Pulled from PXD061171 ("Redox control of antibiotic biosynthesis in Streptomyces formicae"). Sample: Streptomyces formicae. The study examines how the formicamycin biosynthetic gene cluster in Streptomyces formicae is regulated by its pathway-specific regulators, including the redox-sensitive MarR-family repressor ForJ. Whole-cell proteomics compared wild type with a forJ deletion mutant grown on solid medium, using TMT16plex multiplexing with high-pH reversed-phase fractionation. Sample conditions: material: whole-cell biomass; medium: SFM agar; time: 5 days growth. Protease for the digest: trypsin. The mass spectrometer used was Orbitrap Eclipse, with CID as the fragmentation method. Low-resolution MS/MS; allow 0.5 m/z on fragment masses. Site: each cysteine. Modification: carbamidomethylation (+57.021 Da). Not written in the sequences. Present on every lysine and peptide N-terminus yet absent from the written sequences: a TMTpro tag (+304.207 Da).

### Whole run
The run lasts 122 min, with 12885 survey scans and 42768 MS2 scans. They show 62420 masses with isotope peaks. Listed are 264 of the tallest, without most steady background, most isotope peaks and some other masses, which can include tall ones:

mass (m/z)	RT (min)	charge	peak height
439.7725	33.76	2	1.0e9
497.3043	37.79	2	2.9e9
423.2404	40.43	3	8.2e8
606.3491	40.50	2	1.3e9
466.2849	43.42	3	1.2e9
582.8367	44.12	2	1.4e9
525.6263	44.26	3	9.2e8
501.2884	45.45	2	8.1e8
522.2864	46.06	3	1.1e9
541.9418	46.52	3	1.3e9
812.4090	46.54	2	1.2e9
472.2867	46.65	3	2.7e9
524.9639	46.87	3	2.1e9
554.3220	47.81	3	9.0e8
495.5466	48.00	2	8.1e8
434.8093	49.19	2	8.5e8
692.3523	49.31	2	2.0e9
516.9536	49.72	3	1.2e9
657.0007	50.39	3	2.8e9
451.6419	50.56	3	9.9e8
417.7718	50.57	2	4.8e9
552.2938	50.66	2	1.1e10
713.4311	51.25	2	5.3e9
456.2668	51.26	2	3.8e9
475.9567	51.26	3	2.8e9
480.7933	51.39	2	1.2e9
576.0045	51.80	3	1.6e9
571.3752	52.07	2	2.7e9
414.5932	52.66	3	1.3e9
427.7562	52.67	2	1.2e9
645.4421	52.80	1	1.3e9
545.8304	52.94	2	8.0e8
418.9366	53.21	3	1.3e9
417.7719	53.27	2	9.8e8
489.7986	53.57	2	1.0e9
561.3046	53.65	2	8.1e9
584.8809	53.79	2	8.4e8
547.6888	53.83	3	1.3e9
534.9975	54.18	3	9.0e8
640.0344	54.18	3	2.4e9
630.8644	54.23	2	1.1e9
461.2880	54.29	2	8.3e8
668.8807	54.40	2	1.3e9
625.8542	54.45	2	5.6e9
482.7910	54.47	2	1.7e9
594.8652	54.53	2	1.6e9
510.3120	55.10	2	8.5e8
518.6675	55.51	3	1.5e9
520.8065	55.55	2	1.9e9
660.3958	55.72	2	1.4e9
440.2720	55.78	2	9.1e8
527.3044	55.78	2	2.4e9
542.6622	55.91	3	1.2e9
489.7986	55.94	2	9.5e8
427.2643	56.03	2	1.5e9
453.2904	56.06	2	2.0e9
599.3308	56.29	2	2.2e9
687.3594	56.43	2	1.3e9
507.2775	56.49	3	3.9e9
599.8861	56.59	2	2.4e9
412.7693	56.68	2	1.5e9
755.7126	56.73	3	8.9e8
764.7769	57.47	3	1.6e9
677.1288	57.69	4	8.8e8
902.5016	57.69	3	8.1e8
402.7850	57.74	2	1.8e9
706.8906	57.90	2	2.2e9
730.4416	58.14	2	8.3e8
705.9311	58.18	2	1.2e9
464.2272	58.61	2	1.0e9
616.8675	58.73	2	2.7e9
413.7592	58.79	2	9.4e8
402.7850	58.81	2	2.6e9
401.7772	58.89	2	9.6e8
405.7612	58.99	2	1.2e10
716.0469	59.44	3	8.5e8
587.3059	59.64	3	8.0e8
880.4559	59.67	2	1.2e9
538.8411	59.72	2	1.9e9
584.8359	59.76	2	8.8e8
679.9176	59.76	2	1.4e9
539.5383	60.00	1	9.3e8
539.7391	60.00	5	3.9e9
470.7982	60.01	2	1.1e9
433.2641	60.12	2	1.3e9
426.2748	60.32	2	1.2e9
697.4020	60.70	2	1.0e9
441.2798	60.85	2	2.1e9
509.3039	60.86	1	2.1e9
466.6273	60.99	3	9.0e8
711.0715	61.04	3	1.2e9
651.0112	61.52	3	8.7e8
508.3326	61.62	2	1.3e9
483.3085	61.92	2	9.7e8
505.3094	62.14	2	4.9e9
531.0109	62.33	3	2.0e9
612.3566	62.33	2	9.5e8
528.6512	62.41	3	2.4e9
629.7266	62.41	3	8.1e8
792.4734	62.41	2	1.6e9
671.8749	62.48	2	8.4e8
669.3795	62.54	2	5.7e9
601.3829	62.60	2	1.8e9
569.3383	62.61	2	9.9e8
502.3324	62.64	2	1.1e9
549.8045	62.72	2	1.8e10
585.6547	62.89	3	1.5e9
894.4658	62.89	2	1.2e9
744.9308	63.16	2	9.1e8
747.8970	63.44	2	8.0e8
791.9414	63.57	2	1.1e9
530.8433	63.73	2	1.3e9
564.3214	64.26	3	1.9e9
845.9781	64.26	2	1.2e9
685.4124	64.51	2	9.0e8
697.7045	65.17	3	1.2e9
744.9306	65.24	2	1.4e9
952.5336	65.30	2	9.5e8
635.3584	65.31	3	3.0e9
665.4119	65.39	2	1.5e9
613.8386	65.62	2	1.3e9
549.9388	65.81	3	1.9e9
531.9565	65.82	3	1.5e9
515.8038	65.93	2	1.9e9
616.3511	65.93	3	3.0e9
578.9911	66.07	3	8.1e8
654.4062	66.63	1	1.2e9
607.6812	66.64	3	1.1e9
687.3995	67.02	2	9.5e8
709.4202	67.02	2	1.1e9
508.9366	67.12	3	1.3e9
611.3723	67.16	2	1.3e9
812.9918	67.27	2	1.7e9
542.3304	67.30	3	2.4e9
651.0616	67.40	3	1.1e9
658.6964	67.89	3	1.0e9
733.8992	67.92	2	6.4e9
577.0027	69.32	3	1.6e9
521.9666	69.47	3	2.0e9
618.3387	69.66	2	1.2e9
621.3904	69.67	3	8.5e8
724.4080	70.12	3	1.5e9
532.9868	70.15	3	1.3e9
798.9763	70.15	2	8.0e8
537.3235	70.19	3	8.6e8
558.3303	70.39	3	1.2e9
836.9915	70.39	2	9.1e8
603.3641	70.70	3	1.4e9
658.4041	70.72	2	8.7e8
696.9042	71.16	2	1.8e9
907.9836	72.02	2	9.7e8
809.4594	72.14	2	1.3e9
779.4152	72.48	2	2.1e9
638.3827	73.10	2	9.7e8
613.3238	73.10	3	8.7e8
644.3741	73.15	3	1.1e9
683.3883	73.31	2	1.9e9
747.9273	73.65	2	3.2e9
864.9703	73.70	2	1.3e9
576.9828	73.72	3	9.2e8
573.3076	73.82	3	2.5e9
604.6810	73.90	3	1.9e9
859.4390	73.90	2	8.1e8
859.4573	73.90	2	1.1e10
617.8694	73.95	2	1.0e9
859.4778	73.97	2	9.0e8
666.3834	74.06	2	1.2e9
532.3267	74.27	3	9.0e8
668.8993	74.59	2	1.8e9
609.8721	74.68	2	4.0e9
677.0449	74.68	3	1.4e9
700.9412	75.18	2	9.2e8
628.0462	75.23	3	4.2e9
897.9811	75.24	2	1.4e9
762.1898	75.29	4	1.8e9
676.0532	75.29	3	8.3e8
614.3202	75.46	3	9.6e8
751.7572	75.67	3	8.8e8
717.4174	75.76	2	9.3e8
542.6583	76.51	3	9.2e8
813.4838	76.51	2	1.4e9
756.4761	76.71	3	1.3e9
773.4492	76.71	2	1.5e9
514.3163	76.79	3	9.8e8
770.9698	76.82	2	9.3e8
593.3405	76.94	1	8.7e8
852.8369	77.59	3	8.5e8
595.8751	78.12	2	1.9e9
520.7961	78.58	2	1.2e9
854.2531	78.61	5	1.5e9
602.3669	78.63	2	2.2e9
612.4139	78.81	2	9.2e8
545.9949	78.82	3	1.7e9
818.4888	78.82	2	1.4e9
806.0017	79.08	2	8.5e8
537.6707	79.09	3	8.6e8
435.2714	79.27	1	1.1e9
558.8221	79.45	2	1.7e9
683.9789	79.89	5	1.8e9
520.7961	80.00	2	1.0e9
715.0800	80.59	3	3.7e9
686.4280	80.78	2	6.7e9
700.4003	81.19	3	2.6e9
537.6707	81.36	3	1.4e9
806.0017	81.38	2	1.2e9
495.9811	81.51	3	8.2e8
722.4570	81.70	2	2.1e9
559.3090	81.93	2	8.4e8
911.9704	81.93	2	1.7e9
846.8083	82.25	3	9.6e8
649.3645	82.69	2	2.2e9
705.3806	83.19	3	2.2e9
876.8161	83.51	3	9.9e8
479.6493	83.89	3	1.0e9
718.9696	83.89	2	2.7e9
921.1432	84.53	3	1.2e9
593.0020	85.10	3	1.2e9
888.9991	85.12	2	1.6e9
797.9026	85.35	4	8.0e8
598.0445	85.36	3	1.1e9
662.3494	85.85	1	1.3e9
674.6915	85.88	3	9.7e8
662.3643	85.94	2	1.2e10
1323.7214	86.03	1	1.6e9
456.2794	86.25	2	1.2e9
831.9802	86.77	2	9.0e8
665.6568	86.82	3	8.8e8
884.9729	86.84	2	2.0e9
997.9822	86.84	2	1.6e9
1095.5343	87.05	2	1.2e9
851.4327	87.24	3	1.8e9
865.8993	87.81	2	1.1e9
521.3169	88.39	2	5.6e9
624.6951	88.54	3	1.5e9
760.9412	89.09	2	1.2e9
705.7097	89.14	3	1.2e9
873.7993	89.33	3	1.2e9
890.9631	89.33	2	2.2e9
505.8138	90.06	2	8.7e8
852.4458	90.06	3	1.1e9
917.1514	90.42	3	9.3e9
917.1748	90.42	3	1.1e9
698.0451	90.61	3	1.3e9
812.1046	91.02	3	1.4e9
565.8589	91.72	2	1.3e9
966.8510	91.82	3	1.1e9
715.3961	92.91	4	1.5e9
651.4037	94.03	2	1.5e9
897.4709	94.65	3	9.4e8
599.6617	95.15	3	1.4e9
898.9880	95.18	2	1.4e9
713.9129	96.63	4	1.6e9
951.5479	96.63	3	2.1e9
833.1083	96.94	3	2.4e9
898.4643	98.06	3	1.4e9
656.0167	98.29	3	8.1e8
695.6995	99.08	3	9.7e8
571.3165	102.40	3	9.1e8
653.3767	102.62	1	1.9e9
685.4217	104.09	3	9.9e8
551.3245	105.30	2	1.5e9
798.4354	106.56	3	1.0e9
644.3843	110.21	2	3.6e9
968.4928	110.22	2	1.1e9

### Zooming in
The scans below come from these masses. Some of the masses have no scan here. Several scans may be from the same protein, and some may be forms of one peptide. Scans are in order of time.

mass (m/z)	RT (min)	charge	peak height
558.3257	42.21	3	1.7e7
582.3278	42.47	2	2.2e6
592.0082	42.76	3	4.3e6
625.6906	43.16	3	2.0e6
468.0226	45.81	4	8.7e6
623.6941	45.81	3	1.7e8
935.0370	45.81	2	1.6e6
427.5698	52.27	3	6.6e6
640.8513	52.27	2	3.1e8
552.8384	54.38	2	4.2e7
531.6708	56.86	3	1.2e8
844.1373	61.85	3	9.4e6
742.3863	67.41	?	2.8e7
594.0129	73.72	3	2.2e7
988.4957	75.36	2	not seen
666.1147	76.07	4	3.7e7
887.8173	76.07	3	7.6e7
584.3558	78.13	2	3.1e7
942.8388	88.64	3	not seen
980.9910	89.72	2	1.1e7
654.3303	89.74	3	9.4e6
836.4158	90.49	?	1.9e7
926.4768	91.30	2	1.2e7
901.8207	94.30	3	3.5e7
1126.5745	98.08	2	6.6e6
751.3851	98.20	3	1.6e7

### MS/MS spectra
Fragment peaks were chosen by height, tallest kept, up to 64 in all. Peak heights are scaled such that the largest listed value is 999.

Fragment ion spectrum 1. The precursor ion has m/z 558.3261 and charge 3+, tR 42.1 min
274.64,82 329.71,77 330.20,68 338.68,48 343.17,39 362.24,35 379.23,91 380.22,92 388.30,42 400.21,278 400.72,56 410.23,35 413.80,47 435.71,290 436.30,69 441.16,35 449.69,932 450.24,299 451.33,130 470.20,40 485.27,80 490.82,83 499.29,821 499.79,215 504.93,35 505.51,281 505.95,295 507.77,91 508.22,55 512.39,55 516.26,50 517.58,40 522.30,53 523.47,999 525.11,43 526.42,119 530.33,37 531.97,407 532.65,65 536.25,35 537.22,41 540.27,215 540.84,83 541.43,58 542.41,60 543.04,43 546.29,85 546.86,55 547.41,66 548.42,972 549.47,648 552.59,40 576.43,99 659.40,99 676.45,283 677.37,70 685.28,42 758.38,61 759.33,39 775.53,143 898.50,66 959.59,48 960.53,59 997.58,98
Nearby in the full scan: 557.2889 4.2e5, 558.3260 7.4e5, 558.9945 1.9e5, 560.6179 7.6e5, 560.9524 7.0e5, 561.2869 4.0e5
Peptide call: HDQNVVQPK
How sure: near certain
Source protein: Cytochrome (KY5_6931, A0A291QJP6)
Marked peaks:
| m/z | ion |
|---|---|
| 548.42 | y2 |
| 449.69 | b5^2 |
| 499.29 | b6^2 |
| 676.45 | y3 |
| 400.21 | b4^2 |
| 775.53 | y4 |
| 451.33 | y1 |
| 659.40 | y3-NH3 |
| 997.58 | b6 |
| 274.64 | y2^2 |
| 677.37 | y3 13C |
| 898.50 | b5 |
| 388.30 | y4^2 |
| 343.17 | b3^2 |

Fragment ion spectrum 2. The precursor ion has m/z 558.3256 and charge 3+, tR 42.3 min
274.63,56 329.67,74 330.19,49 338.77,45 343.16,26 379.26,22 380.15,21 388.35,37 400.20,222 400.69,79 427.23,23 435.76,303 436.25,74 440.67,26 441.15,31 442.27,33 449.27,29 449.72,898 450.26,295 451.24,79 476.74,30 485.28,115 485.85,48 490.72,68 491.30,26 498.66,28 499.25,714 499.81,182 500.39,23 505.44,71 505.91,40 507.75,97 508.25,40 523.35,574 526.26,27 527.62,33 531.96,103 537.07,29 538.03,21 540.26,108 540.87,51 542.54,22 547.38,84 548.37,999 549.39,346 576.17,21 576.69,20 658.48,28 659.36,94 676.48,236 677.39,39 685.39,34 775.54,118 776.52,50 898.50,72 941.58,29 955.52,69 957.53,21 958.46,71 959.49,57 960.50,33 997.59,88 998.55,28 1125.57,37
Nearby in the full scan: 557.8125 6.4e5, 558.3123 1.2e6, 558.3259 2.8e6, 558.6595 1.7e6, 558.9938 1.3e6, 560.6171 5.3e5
The same precursor as scan 1 and at about the same time. Recurring here: scan 1's b5, b5^2, b6, b6^2, y2, y3, y4 and y4^2.
Peptide call: HDQNVVQPK
How sure: near certain
Source protein: Cytochrome (KY5_6931, A0A291QJP6)
Marked peaks:
| m/z | ion |
|---|---|
| 548.37 | y2 |
| 449.72 | b5^2 |
| 499.25 | b6^2 |
| 549.39 | y2 13C |
| 676.48 | y3 |
| 400.20 | b4^2 |
| 775.54 | y4 |
| 540.26 | b2-NH3 |
| 659.36 | y3-NH3 |
| 997.59 | b6 |
| 898.50 | b5 |
| 776.52 | y4 13C |
| 338.77 | y3^2 |
| 677.39 | y3 13C |
| 1125.57 | b7 |
| 388.35 | y4^2 |
| 685.39 | b3 |
| 442.27 | b1 |
| 658.48 | y3-H2O |
| 998.55 | b6 13C |

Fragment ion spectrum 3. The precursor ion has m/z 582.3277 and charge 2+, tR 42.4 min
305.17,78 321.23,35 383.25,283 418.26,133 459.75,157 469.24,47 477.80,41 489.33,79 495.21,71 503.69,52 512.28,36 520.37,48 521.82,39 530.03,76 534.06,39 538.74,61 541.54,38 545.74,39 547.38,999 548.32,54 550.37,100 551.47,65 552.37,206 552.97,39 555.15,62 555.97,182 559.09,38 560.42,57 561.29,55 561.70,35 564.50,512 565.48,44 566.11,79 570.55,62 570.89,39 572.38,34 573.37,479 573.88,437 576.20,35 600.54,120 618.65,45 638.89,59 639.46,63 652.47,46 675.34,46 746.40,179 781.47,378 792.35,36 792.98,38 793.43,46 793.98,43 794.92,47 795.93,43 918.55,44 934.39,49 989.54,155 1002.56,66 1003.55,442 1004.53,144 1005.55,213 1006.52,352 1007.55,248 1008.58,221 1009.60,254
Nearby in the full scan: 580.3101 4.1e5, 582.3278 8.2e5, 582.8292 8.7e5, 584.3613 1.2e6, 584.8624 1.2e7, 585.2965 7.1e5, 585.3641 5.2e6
Peptide call: LAYEHAR
How sure: near certain
Source protein: Nucleotide exchange factor GrpE (KY5_6295c, A0A291QIN4)
Marked peaks:
| m/z | ion |
|---|---|
| 573.37 | precursor-H2O^2 |
| 781.47 | b4 |
| 383.25 | y3 |
| 746.40 | y6 |
| 459.75 | b5^2 |
| 989.54 | b6 |
| 418.26 | b1 |
| 489.33 | b2 |
| 652.47 | b3 |
| 675.34 | y5 |
| 918.55 | b5 |
| 512.28 | y4 |

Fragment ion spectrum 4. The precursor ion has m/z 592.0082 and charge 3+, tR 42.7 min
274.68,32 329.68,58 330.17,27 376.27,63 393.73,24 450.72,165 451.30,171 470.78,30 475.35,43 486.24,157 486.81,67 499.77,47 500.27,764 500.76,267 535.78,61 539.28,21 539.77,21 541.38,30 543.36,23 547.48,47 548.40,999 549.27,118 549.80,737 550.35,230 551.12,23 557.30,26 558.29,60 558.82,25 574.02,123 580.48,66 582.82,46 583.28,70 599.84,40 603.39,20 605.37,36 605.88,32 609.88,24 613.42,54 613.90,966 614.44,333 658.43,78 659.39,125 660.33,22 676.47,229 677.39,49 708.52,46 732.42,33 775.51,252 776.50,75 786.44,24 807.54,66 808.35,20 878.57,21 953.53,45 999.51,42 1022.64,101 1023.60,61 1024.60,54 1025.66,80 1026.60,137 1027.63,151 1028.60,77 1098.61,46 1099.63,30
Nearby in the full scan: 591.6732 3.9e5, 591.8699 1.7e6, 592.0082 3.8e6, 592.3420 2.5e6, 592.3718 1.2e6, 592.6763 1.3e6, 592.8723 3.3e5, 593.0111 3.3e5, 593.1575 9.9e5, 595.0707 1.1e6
Relative to scan 1, this peptide measures about 101.05 Da heavier. Recurring here: scan 1's y1, y2, y3 and y4. Shifted by that mass, divided by the ion's charge: scan 1's b3^2 to 393.73 (b4^2 here), b4^2 to 450.72 (b5^2 here), b5 to 999.51 (b6 here), b5^2 to 500.27 (b6^2 here), b6 to 1098.61 (b7 here).
Peptide call: THDQNVVQPK
How sure: near certain
Source protein: Cytochrome (KY5_6931, A0A291QJP6)
Marked peaks:
| m/z | ion |
|---|---|
| 548.40 | y2 |
| 613.90 | b8^2 |
| 500.27 | b6^2 |
| 549.80 | b7^2 |
| 775.51 | y4 |
| 676.47 | y3 |
| 451.30 | y1 |
| 450.72 | b5^2 |
| 659.39 | y3-NH3 |
| 549.27 | y2 13C |
| 776.50 | y4 13C |
| 677.39 | y3 13C |
| 1098.61 | b7 |
| 999.51 | b6 |
| 558.82 | y7^2 |
| 393.73 | b4^2 |
| 786.44 | b4 |
| 543.36 | b2 |
| 660.33 | y3-NH3 13C |

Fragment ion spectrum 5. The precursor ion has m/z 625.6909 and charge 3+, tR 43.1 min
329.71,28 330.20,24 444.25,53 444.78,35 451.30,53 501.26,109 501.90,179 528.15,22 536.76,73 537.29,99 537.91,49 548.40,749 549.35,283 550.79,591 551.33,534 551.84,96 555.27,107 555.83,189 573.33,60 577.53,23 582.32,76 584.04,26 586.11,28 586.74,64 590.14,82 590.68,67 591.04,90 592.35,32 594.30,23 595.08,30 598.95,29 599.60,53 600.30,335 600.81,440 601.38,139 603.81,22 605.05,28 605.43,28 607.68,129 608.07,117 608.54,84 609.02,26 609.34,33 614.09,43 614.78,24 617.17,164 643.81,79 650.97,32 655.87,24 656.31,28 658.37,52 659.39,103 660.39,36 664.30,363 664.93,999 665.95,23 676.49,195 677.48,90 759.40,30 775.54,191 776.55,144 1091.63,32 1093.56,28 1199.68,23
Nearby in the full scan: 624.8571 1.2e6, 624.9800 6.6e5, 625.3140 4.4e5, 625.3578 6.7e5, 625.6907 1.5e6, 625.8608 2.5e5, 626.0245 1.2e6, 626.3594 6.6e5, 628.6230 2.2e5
Against scan 4, the neutral mass is about 101.05 Da heavier. Recurring here: that scan's y1, y2, y3 and y4. Shifted by that mass, divided by the ion's charge: that scan's b4^2 to 444.25 (b5^2 here), b5^2 to 501.26 (b6^2 here), b6^2 to 550.79 (b7^2 here), b7 to 1199.68 (b8 here), b7^2 to 600.81 (b8^2 here).
Peptide call: TTHDQNVVQPK
How sure: near certain
Source protein: Cytochrome (KY5_6931, A0A291QJP6)
Marked peaks:
| m/z | ion |
|---|---|
| 548.40 | y2 |
| 550.79 | b7^2 |
| 600.81 | b8^2 |
| 664.30 | b9^2 |
| 549.35 | y2 13C |
| 676.49 | y3 |
| 775.54 | y4 |
| 501.26 | b6^2 |
| 659.39 | y3-NH3 |
| 677.48 | y3 13C |
| 451.30 | y1 |
| 444.25 | b5^2 |
| 660.39 | y3-NH3 13C |
| 759.40 | b4 |
| 1199.68 | b8 |

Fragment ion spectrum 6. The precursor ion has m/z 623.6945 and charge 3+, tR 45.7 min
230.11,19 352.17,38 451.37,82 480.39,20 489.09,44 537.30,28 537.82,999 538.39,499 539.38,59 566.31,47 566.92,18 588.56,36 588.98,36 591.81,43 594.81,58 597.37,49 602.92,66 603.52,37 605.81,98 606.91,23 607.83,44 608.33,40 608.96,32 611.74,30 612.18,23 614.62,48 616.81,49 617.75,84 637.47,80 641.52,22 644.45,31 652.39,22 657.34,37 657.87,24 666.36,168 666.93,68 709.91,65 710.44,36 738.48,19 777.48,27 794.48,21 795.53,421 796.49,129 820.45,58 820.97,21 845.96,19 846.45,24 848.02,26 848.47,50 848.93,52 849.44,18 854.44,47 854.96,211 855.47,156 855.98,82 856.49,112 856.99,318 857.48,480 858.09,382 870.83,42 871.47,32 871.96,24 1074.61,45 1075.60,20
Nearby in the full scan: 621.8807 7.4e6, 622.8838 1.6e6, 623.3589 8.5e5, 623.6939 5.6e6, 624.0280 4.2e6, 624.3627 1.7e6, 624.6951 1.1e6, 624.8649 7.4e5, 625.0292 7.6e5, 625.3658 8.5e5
Peptide call: RIEQGADGTVSK
How sure: near certain
Source protein: Cytochrome (KY5_6931, A0A291QJP6)
Marked peaks:
| m/z | ion |
|---|---|
| 537.82 | b7^2 |
| 538.39 | y2 |
| 795.53 | y5 |
| 666.36 | b10^2 |
| 796.49 | y5 13C |
| 617.75 | precursor-H2O^3 |
| 451.37 | y1 |
| 637.47 | y3 |
| 709.91 | b11^2 |
| 539.38 | y2 13C |
| 566.31 | b8^2 |
| 1074.61 | b7 |
| 777.48 | y5-H2O |
| 480.39 | b6^2 |
| 1075.60 | b7 13C |
| 738.48 | y4 |

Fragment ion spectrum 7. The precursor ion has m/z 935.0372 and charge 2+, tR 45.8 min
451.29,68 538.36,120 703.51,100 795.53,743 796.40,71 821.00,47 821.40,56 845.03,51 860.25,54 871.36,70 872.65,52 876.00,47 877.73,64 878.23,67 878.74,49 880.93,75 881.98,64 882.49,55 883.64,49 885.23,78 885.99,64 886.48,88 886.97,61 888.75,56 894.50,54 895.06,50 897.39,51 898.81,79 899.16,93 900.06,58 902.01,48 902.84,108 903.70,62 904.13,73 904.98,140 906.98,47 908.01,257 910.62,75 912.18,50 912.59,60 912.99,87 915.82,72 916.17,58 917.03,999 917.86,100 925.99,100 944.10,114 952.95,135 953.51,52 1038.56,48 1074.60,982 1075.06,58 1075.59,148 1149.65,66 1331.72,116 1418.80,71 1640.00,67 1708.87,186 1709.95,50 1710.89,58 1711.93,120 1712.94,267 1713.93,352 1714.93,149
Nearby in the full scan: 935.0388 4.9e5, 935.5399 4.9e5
The same neutral mass as scan 6, in a different charge state and at about the same time. The peaks in common include that scan's b7, y1, y2 and y5.
Peptide call: RIEQGADGTVSK
How sure: near certain
Source protein: Cytochrome (KY5_6931, A0A291QJP6)
Marked peaks:
| m/z | ion |
|---|---|
| 1074.60 | b7 |
| 795.53 | y5 |
| 538.36 | y2 |
| 1331.72 | b10 |
| 925.99 | precursor-H2O^2 |
| 703.51 | b3 |
| 910.62 | y6 |
| 796.40 | y5 13C |
| 1418.80 | b11 |
| 451.29 | y1 |
| 1149.65 | y9-NH3 |
| 1038.56 | y8 |

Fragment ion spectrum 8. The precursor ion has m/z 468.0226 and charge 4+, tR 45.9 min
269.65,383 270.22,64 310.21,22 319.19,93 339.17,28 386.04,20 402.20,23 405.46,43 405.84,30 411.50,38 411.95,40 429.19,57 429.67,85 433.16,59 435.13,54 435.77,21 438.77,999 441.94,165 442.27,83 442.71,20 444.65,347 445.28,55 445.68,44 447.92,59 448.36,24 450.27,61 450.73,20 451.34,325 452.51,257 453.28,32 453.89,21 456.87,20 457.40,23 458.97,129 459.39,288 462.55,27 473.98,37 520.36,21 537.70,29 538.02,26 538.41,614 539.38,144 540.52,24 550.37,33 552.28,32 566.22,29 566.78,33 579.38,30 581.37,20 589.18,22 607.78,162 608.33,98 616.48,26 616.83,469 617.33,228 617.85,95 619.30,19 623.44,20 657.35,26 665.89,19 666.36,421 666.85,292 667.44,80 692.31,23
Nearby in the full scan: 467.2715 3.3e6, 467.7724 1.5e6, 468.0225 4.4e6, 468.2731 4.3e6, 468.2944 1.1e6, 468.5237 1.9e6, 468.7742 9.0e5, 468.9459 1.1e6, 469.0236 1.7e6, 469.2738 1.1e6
Same neutral mass as scan 6, at another charge and at about the same time. The peaks in common include scan 6's b10^2, y1 and y2.
Peptide call: RIEQGADGTVSK
How sure: near certain
Source protein: Cytochrome (KY5_6931, A0A291QJP6)
Marked peaks:
| m/z | ion |
|---|---|
| 538.41 | y2 |
| 616.83 | b9^2 |
| 666.36 | b10^2 |
| 269.65 | y2^2 |
| 444.65 | b5^2 |
| 451.34 | y1 |
| 607.78 | b9-H2O^2 |
| 539.38 | y2 13C |
| 319.19 | y3^2 |

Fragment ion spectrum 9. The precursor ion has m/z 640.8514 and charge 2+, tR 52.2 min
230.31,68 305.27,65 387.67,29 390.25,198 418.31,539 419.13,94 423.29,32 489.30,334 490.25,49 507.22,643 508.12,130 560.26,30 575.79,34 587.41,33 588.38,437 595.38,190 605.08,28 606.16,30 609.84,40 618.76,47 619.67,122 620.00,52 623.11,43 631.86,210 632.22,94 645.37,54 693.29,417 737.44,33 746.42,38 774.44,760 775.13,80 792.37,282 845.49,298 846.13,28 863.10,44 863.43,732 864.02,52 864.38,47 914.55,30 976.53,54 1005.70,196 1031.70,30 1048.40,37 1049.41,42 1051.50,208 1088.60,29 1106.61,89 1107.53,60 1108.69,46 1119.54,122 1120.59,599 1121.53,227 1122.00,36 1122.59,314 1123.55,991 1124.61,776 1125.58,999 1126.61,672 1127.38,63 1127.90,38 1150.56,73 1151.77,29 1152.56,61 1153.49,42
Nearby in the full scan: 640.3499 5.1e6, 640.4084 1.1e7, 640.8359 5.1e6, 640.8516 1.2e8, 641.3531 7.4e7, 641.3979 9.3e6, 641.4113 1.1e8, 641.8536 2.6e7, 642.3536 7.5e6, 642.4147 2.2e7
Peptide call: LAVGEACTR
How sure: near certain
Source protein: Serine-protein kinase RsbW (KY5_4361, A0A291QCE6)
Marked peaks:
| m/z | ion |
|---|---|
| 774.44 | b5 |
| 863.43 | y8 |
| 507.22 | y4 |
| 418.31 | b1 |
| 588.38 | b3 |
| 693.29 | y6 |
| 489.30 | b2 |
| 845.49 | b6 |
| 792.37 | y7 |
| 631.86 | precursor-H2O^2 |
| 390.25 | a1 |
| 1005.70 | b7 |
| 508.12 | y4 13C |
| 1106.61 | b8 |
| 1107.53 | b8 13C |
| 645.37 | b4 |
| 746.42 | a5 |
| 1088.60 | b8-H2O |

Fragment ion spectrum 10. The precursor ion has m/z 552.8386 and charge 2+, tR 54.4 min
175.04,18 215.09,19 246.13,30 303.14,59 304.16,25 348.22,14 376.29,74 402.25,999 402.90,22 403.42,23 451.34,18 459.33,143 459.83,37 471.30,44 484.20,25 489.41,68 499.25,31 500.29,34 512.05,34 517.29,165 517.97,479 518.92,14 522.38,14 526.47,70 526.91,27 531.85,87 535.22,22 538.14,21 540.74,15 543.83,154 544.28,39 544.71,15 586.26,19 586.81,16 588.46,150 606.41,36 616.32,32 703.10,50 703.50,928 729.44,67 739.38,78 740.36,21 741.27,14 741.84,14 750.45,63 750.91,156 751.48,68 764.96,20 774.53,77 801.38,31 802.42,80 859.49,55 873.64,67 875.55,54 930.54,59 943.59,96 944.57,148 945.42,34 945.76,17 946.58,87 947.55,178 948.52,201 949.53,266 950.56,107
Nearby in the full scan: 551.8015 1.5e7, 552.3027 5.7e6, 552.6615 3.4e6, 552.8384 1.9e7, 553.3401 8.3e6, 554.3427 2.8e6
Peptide call: ALVDAVGR
How sure: near certain
Source protein: Secreted subtilisin-like protease (KY5_1732, A0A291Q4P7)
Marked peaks:
| m/z | ion |
|---|---|
| 402.25 | y4 |
| 703.50 | b4 |
| 517.29 | y5 |
| 543.83 | precursor-H2O^2 |
| 588.46 | b3 |
| 774.53 | b5 |
| 376.29 | b1 |
| 489.41 | b2 |
| 729.44 | y7 |
| 873.64 | b6 |
| 930.54 | b7 |
| 471.30 | b2-H2O |
| 500.29 | y5-NH3 |
| 616.32 | y6 |
| 499.25 | y5-H2O |

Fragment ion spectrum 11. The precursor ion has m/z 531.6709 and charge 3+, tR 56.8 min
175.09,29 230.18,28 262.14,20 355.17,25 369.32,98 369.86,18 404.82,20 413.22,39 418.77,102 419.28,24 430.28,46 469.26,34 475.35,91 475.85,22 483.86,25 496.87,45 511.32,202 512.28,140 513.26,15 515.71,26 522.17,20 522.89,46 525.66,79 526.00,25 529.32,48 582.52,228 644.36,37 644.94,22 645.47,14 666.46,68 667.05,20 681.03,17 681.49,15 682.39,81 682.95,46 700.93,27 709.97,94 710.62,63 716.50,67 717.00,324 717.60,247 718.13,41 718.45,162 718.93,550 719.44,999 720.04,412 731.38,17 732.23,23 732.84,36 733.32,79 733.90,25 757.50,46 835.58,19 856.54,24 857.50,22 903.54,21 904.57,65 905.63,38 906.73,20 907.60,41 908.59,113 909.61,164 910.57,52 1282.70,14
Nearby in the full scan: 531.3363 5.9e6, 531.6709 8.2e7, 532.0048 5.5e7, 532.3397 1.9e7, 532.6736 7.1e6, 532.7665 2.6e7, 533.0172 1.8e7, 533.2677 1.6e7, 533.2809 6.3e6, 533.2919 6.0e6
Peptide call: KVLDVPASR
How sure: near certain
Source protein: Cytochrome (KY5_6931, A0A291QJP6)
Marked peaks:
| m/z | ion |
|---|---|
| 582.52 | b5^2 |
| 511.32 | y5-H2O |
| 418.77 | b2^2 |
| 369.32 | b1^2 |
| 709.97 | b8^2 |
| 475.35 | b3^2 |
| 666.46 | b7^2 |
| 529.32 | y5 |
| 430.28 | y4 |
| 757.50 | y7 |
| 413.22 | y4-NH3 |
| 644.36 | y6 |
| 175.09 | y1 |
| 856.54 | y8 |
| 262.14 | y2 |

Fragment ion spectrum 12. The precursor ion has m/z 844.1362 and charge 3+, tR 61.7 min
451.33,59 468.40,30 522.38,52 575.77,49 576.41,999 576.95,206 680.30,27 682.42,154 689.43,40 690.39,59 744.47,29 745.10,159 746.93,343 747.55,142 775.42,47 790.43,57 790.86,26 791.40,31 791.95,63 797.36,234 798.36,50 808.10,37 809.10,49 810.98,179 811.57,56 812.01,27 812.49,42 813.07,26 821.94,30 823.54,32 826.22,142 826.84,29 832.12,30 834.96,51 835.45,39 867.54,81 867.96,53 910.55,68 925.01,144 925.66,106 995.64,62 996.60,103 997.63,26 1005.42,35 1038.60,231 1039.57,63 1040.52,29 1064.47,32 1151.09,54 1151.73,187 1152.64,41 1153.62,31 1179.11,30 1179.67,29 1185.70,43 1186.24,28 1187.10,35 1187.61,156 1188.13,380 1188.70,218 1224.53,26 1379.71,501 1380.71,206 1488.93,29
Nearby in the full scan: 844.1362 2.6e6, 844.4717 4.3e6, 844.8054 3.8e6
Peptide call: VKVTDPEDGAIDCAK
How sure: near certain
Source protein: Cytochrome (KY5_6931, A0A291QJP6)
Marked peaks:
| m/z | ion |
|---|---|
| 576.41 | b5^2 |
| 1379.71 | y10 |
| 746.93 | b8^2 |
| 797.36 | y4 |
| 1038.60 | y7 |
| 1380.71 | y10 13C |
| 1151.73 | b5 |
| 810.98 | b10^2 |
| 682.42 | y3 |
| 925.01 | b12^2 |
| 867.54 | b11^2 |
| 910.55 | y5 |
| 1039.57 | y7 13C |
| 690.39 | y10^2 |
| 451.33 | y1 |
| 522.38 | y2 |
| 775.42 | b9^2 |
| 1152.64 | b5 13C |
| 689.43 | b7^2 |
| 468.40 | b3^2 |

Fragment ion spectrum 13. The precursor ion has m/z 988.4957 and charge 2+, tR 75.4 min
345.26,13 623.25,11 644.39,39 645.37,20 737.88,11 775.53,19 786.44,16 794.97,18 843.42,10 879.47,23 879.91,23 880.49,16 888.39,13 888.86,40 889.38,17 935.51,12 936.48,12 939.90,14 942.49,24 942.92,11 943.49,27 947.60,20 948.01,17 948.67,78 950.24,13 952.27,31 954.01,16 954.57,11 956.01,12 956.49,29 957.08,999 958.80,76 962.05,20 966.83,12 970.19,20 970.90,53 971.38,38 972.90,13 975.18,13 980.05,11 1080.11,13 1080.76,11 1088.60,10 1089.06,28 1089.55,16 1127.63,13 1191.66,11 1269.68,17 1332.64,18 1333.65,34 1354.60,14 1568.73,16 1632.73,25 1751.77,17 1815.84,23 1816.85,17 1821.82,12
Peptide call: NGFYGVGM[+15.9949]ADALDAVR
How sure: very likely
Source protein: Secreted subtilisin-like protease (KY5_1732, A0A291Q4P7)
Marked peaks:
| m/z | ion |
|---|---|
| 644.39 | y6 |
| 971.38 | a7 |
| 942.49 | b6 |
| 645.37 | y6 13C |

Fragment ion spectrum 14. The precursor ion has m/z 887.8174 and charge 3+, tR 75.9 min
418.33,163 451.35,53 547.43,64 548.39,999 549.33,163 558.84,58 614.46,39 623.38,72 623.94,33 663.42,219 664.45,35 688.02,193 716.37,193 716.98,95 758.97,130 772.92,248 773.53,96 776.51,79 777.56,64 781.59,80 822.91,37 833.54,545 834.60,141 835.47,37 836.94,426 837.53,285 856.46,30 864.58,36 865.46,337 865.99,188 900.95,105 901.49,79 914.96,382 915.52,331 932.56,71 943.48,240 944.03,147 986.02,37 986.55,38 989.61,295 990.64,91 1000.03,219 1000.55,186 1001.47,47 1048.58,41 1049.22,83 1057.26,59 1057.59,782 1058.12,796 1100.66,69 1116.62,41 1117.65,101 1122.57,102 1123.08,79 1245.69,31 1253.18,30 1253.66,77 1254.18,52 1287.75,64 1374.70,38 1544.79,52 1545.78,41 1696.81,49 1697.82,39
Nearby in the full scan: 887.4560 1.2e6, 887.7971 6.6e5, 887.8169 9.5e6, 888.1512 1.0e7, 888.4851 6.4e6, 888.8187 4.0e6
Peptide call: IPVYSHDEEGLQGVGLDPK
How sure: near certain
Source protein: Cytochrome (KY5_6931, A0A291QJP6)
Marked peaks:
| m/z | ion |
|---|---|
| 548.39 | y2 |
| 1057.59 | b17^2 |
| 833.54 | y5 |
| 836.94 | b12^2 |
| 914.96 | b14^2 |
| 865.46 | b13^2 |
| 989.61 | y7 |
| 772.92 | b11^2 |
| 943.48 | b15^2 or y15^2 |
| 1000.03 | b16^2 |
| 663.42 | y3 |
| 716.37 | b10^2 |
| 688.02 | b9^2 |
| 418.33 | b1 |
| 549.33 | y2 13C |
| 834.60 | y5 13C |
| 1122.57 | y18^2 |
| 1117.65 | y8 |
| 773.53 | y12^2 |
| 990.64 | y7 13C |
| 776.51 | y4 |
| 932.56 | y6 |
| 1100.66 | y8-NH3 |
| 1287.75 | y10 |
| 558.84 | b7^2 |
| 451.35 | y1 |
| 1544.79 | b11 |
| 1048.58 | b17-H2O^2 |
| 1116.62 | b7 |
| 614.46 | b3 |
| 1374.70 | b9 |
| 864.58 | b5 |
| 664.45 | y3 13C |
| 1245.69 | b8 |
| 856.46 | b13-H2O^2 |

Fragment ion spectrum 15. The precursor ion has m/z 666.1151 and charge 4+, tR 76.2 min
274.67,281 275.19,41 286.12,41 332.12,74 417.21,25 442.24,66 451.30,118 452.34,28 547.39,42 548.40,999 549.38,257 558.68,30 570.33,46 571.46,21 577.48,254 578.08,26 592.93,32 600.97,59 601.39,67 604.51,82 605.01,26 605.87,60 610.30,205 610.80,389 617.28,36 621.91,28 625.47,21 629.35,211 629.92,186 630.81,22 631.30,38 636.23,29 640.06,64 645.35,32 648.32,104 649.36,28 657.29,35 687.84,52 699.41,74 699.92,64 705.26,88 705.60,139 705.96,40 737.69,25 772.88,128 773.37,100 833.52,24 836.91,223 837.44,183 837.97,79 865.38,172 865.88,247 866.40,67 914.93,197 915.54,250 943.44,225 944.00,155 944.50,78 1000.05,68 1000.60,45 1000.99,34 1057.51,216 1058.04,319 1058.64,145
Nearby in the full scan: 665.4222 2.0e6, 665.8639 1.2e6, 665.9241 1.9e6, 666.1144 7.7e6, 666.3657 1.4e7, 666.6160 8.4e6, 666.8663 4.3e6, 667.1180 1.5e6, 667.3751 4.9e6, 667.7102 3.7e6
The same neutral mass as scan 14, in a different charge state and at about the same time. The peaks in common include scan 14's b12^2, b13^2, b14^2, b16^2, b17^2, y1, y2 and y5.
Peptide call: IPVYSHDEEGLQGVGLDPK
How sure: near certain
Source protein: Cytochrome (KY5_6931, A0A291QJP6)
Marked peaks:
| m/z | ion |
|---|---|
| 548.40 | y2 |
| 1058.04 | b17^2 |
| 274.67 | y2^2 |
| 549.38 | y2 13C |
| 865.88 | b13^2 |
| 943.44 | b15^2 or y15^2 |
| 836.91 | b12^2 |
| 629.35 | y15^3 |
| 914.93 | b14^2 |
| 772.88 | b11^2 |
| 451.30 | y1 |
| 1000.05 | b16^2 |
| 687.84 | b9^2 |
| 645.35 | y3-H2O |
| 452.34 | y1 13C |
| 833.52 | y5 |

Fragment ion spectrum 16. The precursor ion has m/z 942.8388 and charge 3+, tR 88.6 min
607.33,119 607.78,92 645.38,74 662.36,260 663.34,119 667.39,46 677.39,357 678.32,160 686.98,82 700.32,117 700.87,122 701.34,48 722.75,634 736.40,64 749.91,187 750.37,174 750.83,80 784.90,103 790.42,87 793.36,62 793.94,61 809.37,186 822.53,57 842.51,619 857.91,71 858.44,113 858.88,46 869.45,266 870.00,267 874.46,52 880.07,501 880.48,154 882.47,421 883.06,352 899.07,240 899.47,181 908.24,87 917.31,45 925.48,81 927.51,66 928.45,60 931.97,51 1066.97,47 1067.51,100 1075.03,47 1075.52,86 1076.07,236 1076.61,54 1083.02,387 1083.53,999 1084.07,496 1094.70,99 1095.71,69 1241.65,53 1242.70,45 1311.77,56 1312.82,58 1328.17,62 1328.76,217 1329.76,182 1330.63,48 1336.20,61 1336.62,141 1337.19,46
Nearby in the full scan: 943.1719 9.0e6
Peptide call: TVGDIHNGDWVSFKPYVLGN
How sure: very likely
Source protein: Cytochrome (KY5_6931, A0A291QJP6)
Marked peaks:
| m/z | ion |
|---|---|
| 1083.53 | b14^2 |
| 722.75 | b14^3 |
| 842.51 | b17^3 |
| 880.07 | b18^3 |
| 677.39 | b4 |
| 662.36 | y6 |
| 899.07 | b19^3 |
| 1076.07 | y16^2 |
| 1328.76 | y9 |
| 749.91 | b11^2 |
| 809.37 | b16^3 |
| 1329.76 | y9 13C |
| 678.32 | b4 13C |
| 607.33 | b9^2 |
| 663.34 | y6 13C |
| 700.32 | b10^2 |
| 1094.70 | y7 |
| 790.42 | b5 |
| 645.38 | y6-NH3 |
| 1095.71 | y7 13C |
| 927.51 | b6 |
| 793.36 | b12^2 |
| 1312.82 | y9-NH3 13C |
| 1311.77 | y9-NH3 |
| 1241.65 | y8 |
| 1242.70 | y8 13C |

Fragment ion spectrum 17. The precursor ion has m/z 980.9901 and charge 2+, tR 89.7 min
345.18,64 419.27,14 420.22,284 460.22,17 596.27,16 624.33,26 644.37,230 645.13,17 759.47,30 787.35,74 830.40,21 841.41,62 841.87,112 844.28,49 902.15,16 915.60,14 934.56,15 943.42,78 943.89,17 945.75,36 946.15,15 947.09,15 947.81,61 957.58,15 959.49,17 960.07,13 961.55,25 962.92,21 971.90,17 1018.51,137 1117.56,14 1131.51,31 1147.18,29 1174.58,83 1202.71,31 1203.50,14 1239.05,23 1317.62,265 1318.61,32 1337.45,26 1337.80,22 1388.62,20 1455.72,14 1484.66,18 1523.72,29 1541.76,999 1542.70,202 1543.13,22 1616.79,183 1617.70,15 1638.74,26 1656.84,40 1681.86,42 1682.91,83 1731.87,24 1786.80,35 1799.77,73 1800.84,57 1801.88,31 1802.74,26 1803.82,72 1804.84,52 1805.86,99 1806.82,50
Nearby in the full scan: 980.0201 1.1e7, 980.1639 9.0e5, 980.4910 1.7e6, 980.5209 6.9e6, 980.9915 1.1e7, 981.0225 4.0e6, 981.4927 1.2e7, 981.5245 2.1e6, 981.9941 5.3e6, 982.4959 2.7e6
Peptide call: N[+0.9840]GFYGVGMADALDAVR
How sure: near certain
Source protein: Secreted subtilisin-like protease (KY5_1732, A0A291Q4P7)
Marked peaks:
| m/z | ion |
|---|---|
| 1541.76 | y15 |
| 420.22 | b1 |
| 1317.62 | b10 |
| 644.37 | y6 |
| 1542.70 | y15 13C |
| 1616.79 | b13 |
| 1018.51 | y10 |
| 1174.58 | y12 |
| 787.35 | b4 |
| 345.18 | y3 |
| 844.28 | b5 |
| 1786.80 | b15 |
| 1318.61 | b10 13C |
| 1131.51 | b8 |
| 1202.71 | b9 |
| 1523.72 | y15-H2O |
| 624.33 | b3 |
| 961.55 | y9 |
| 830.40 | y8 |
| 1388.62 | b11 |
| 1617.70 | b13 13C |

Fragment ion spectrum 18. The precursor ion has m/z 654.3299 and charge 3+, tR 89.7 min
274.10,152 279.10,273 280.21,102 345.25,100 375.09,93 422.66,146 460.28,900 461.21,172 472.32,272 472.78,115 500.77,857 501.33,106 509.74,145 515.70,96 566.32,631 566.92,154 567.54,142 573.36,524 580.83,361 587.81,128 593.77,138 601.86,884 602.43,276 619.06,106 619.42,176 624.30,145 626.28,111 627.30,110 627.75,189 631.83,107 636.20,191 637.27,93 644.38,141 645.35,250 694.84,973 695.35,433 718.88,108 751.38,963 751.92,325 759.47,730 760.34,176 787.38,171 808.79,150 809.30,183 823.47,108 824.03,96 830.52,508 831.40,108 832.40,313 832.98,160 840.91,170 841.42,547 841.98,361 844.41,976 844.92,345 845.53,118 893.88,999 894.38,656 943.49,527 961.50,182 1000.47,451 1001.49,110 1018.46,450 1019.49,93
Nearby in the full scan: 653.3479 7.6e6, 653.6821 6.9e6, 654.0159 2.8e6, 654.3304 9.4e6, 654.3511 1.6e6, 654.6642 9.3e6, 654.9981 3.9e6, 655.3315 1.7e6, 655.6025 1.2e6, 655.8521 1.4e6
The same neutral mass as scan 17, at another charge and at about the same time. Shared peaks include that scan's b3, b4, y3, y6, y8, y9 and y10.
Peptide call: N[+0.9840]GFYGVGMADALDAVR
How sure: very likely
Source protein: Secreted subtilisin-like protease (KY5_1732, A0A291Q4P7)
Marked peaks:
| m/z | ion |
|---|---|
| 893.88 | b15^2 |
| 844.41 | b5 or b14^2 |
| 694.84 | b11^2 |
| 751.38 | b12^2 |
| 460.28 | y4 |
| 601.86 | b9^2 |
| 759.47 | y7 |
| 566.32 | b8^2 |
| 943.49 | b6 |
| 573.36 | y5 |
| 830.52 | y8 |
| 1000.47 | b7 |
| 1018.46 | y10 |
| 961.50 | y9 |
| 760.34 | y7 13C |
| 461.21 | y4 13C |
| 787.38 | b4 |
| 274.10 | y2 |
| 509.74 | y10^2 |
| 624.30 | b3 |
| 644.38 | y6 |
| 587.81 | y12^2 |
| 1001.49 | b7 13C |
| 831.40 | y8 13C |
| 345.25 | y3 |
| 1019.49 | y10 13C |

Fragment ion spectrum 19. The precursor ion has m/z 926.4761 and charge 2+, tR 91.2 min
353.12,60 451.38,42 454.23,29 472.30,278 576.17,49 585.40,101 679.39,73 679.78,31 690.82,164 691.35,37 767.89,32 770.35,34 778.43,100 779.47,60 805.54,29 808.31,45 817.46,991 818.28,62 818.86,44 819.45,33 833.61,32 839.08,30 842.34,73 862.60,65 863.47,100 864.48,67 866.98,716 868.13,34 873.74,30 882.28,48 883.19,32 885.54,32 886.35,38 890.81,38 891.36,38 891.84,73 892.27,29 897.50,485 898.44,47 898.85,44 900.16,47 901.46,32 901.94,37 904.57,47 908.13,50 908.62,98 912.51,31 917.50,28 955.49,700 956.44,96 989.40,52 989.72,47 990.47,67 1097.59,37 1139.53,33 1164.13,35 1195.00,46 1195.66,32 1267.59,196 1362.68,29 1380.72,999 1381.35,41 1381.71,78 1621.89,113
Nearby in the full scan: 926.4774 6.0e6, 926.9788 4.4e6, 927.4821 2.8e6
Peptide call: DCFDIPSQLPGVVT
How sure: very likely
Source protein: Secreted subtilisin-like protease (KY5_1732, A0A291Q4P7)
Marked peaks:
| m/z | ion |
|---|---|
| 1380.72 | b9 |
| 955.49 | b5 |
| 897.50 | y9 |
| 472.30 | y5 |
| 1267.59 | b8 |
| 585.40 | y6 |
| 956.44 | b5 13C |
| 842.34 | b4 |
| 898.44 | y9 13C |
| 1139.53 | b7 |
| 454.23 | y5-H2O |
| 1362.68 | b9-H2O |
| 917.50 | precursor-H2O^2 |

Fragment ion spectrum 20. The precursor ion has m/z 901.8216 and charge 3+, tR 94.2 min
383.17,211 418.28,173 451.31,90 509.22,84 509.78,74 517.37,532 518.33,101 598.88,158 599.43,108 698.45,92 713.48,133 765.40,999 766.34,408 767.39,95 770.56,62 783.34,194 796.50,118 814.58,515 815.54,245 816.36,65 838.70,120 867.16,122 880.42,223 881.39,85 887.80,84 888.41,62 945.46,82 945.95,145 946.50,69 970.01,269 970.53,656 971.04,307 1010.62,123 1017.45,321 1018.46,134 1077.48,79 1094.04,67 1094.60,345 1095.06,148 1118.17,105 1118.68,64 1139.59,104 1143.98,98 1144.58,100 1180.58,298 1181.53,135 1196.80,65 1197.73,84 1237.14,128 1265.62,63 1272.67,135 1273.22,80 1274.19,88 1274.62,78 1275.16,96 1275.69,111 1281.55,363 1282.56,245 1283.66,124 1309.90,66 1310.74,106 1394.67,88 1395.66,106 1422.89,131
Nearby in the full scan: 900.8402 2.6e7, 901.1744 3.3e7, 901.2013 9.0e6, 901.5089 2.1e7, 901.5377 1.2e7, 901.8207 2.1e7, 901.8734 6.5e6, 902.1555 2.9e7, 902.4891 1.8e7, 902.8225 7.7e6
Peptide call: LVPVTPVEGLITYHDPCYLGR
How sure: near certain
Source protein: (Fe-S)-binding protein (J4032_01260, A0ABY3WF97)
Marked peaks:
| m/z | ion |
|---|---|
| 765.40 | y6 |
| 970.53 | b15^2 |
| 517.37 | b2 |
| 814.58 | b5 |
| 766.34 | y6 13C |
| 1281.55 | y10 |
| 1017.45 | y8 |
| 1180.58 | y9 or b18^2 |
| 1282.56 | y10 13C |
| 815.54 | b5 13C |
| 880.42 | y7 |
| 383.17 | y6^2 |
| 783.34 | y13^2 |
| 418.28 | b1 |
| 945.95 | y16^2 |
| 1018.46 | y8 13C |
| 713.48 | b4 |
| 1422.89 | b11 |
| 1237.14 | b19^2 |
| 1010.62 | b7 |
| 796.50 | b5-H2O |
| 1139.59 | b8 |
| 518.33 | b2 13C |
| 1143.98 | y20^2 |
| 1394.67 | y11 |
| 881.39 | y7 13C |
| 509.22 | y8^2 |
| 1094.04 | y19^2 |
| 1309.90 | b10 |
| 1196.80 | b9 |
| 1265.62 | b20^2 |

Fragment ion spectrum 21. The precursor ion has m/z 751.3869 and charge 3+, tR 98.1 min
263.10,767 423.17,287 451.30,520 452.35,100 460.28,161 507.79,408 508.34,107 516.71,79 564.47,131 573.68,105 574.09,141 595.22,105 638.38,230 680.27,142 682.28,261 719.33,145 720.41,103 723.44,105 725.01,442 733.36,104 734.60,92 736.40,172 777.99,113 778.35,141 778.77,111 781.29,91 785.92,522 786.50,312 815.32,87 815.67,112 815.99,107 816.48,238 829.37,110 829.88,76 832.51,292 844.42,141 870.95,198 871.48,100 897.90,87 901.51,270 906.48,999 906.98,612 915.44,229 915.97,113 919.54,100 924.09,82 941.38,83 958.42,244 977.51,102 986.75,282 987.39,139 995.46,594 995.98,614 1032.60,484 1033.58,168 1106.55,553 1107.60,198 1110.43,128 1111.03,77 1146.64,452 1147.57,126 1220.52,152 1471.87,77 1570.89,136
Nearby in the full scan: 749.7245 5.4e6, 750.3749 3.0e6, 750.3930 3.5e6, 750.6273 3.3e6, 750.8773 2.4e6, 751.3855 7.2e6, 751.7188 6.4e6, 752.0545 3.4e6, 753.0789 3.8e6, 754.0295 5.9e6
Peptide call: VDEALSLNPDIVSTACPF
How sure: near certain
Source protein: (Fe-S)-binding protein (J4032_01260, A0ABY3WF97)
Marked peaks:
| m/z | ion |
|---|---|
| 906.48 | b15-H2O^2 |
| 263.10 | y2 |
| 995.98 | b16^2 |
| 1106.55 | y10 |
| 785.92 | b12^2 |
| 1032.60 | b7 |
| 1146.64 | b8 |
| 832.51 | b5 |
| 423.17 | y3 |
| 986.75 | b16-H2O^2 |
| 901.51 | b6-H2O |
| 682.28 | y6 |
| 915.44 | b15^2 |
| 870.95 | b14-H2O^2 |
| 1107.60 | y10 13C |
| 736.40 | b11^2 |
| 1033.58 | b7 13C |
| 460.28 | b6^2 |
| 1220.52 | y11 |
| 719.33 | b4 |
| 680.27 | b10^2 |
| 1570.89 | b12 |
| 1147.57 | b8 13C |
| 829.37 | b13^2 |
| 595.22 | y5 |
| 919.54 | b6 |
| 781.29 | y7 |
| 516.71 | b7^2 |
| 1471.87 | b11 |

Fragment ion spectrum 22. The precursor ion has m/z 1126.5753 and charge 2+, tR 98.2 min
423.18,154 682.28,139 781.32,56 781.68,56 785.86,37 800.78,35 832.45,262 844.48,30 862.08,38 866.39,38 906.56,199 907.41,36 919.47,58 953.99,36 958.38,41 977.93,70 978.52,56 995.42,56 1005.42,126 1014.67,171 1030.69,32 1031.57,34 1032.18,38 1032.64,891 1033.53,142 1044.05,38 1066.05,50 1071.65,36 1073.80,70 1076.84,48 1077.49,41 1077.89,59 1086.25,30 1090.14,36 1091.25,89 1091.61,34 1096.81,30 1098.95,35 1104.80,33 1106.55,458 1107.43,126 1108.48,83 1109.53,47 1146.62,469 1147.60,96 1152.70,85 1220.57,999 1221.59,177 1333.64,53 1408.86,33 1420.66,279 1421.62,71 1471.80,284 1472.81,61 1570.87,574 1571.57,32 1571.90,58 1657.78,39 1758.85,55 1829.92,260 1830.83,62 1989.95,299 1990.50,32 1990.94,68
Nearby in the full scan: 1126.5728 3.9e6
Same neutral mass as scan 21, in a different charge state and at about the same time. The peaks in common include scan 21's b8, b11, b12, y3, y6, y7, y10 and y11.
Peptide call: VDEALSLNPDIVSTACPF
How sure: near certain
Source protein: (Fe-S)-binding protein (J4032_01260, A0ABY3WF97)
Marked peaks:
| m/z | ion |
|---|---|
| 1220.57 | y11 |
| 1032.64 | b7 |
| 1570.87 | b12 |
| 1146.62 | b8 |
| 1106.55 | y10 |
| 1989.95 | b16 |
| 1471.80 | b11 |
| 1420.66 | y13 |
| 832.45 | b5 |
| 1829.92 | b15 |
| 1221.59 | y11 13C |
| 1014.67 | b7-H2O |
| 423.18 | y3 |
| 1033.53 | b7 13C |
| 682.28 | y6 |
| 1107.43 | y10 13C |
| 1147.60 | b8 13C |
| 1421.62 | y13 13C |
| 1472.81 | b11 13C |
| 919.47 | b6 |
| 781.32 | y7 |
| 1758.85 | b14 |
| 1333.64 | y12 |
| 1657.78 | b13 |

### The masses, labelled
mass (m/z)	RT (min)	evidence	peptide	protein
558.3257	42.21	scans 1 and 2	HDQNVVQPK	Cytochrome (A0A291QJP6)
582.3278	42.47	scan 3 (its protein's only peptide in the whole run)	LAYEHAR	Nucleotide exchange factor GrpE (A0A291QIN4) (rests on one peptide)
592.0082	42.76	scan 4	THDQNVVQPK	Cytochrome (A0A291QJP6)
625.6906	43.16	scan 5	TTHDQNVVQPK	Cytochrome (A0A291QJP6)
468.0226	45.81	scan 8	RIEQGADGTVSK	Cytochrome (A0A291QJP6)
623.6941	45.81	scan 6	RIEQGADGTVSK	Cytochrome (A0A291QJP6)
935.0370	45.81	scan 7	RIEQGADGTVSK	Cytochrome (A0A291QJP6)
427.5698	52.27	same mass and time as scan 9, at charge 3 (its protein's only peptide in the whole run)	LAVGEACTR	Serine-protein kinase RsbW (A0A291QCE6) (rests on one peptide)
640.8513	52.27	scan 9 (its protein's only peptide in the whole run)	LAVGEACTR	Serine-protein kinase RsbW (A0A291QCE6) (rests on one peptide)
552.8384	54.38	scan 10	ALVDAVGR	Secreted subtilisin-like protease (A0A291Q4P7)
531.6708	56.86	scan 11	KVLDVPASR	Cytochrome (A0A291QJP6)
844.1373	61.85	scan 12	VKVTDPEDGAIDCAK	Cytochrome (A0A291QJP6)
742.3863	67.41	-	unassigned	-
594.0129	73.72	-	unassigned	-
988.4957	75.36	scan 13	NGFYGVGM[+15.9949]ADALDAVR	Secreted subtilisin-like protease (A0A291Q4P7)
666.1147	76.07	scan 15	IPVYSHDEEGLQGVGLDPK	Cytochrome (A0A291QJP6)
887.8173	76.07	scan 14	IPVYSHDEEGLQGVGLDPK	Cytochrome (A0A291QJP6)
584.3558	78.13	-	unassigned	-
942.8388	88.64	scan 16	TVGDIHNGDWVSFKPYVLGN	Cytochrome (A0A291QJP6)
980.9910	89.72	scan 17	N[+0.9840]GFYGVGMADALDAVR	Secreted subtilisin-like protease (A0A291Q4P7)
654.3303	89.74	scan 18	N[+0.9840]GFYGVGMADALDAVR	Secreted subtilisin-like protease (A0A291Q4P7)
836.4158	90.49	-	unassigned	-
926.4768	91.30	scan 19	DCFDIPSQLPGVVT	Secreted subtilisin-like protease (A0A291Q4P7)
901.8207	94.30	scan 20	LVPVTPVEGLITYHDPCYLGR	(Fe-S)-binding protein (A0ABY3WF97)
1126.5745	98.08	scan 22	VDEALSLNPDIVSTACPF	(Fe-S)-binding protein (A0ABY3WF97)
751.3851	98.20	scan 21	VDEALSLNPDIVSTACPF	(Fe-S)-binding protein (A0ABY3WF97)

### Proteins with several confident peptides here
- Scans 1, 2, 4, 5, 6, 7, 8, 11, 12, 14, 15 and 16: 8 peptides of Cytochrome (KY5_6931, A0A291QJP6). These scans cover residues 101-119, 177-185, 438-449, 609-623, 683-693 and 719-738 of its 821 residues.
- Scans 10, 13, 17, 18 and 19: 3 peptides of Secreted subtilisin-like protease (KY5_1732, A0A291Q4P7). These scans cover residues 314-321, 369-382 and 504-519 of its 520 residues.
- Scans 20, 21 and 22: 2 peptides of (Fe-S)-binding protein (J4032_01260, A0ABY3WF97). These scans cover residues 606-626 and 681-698 of its 757 residues.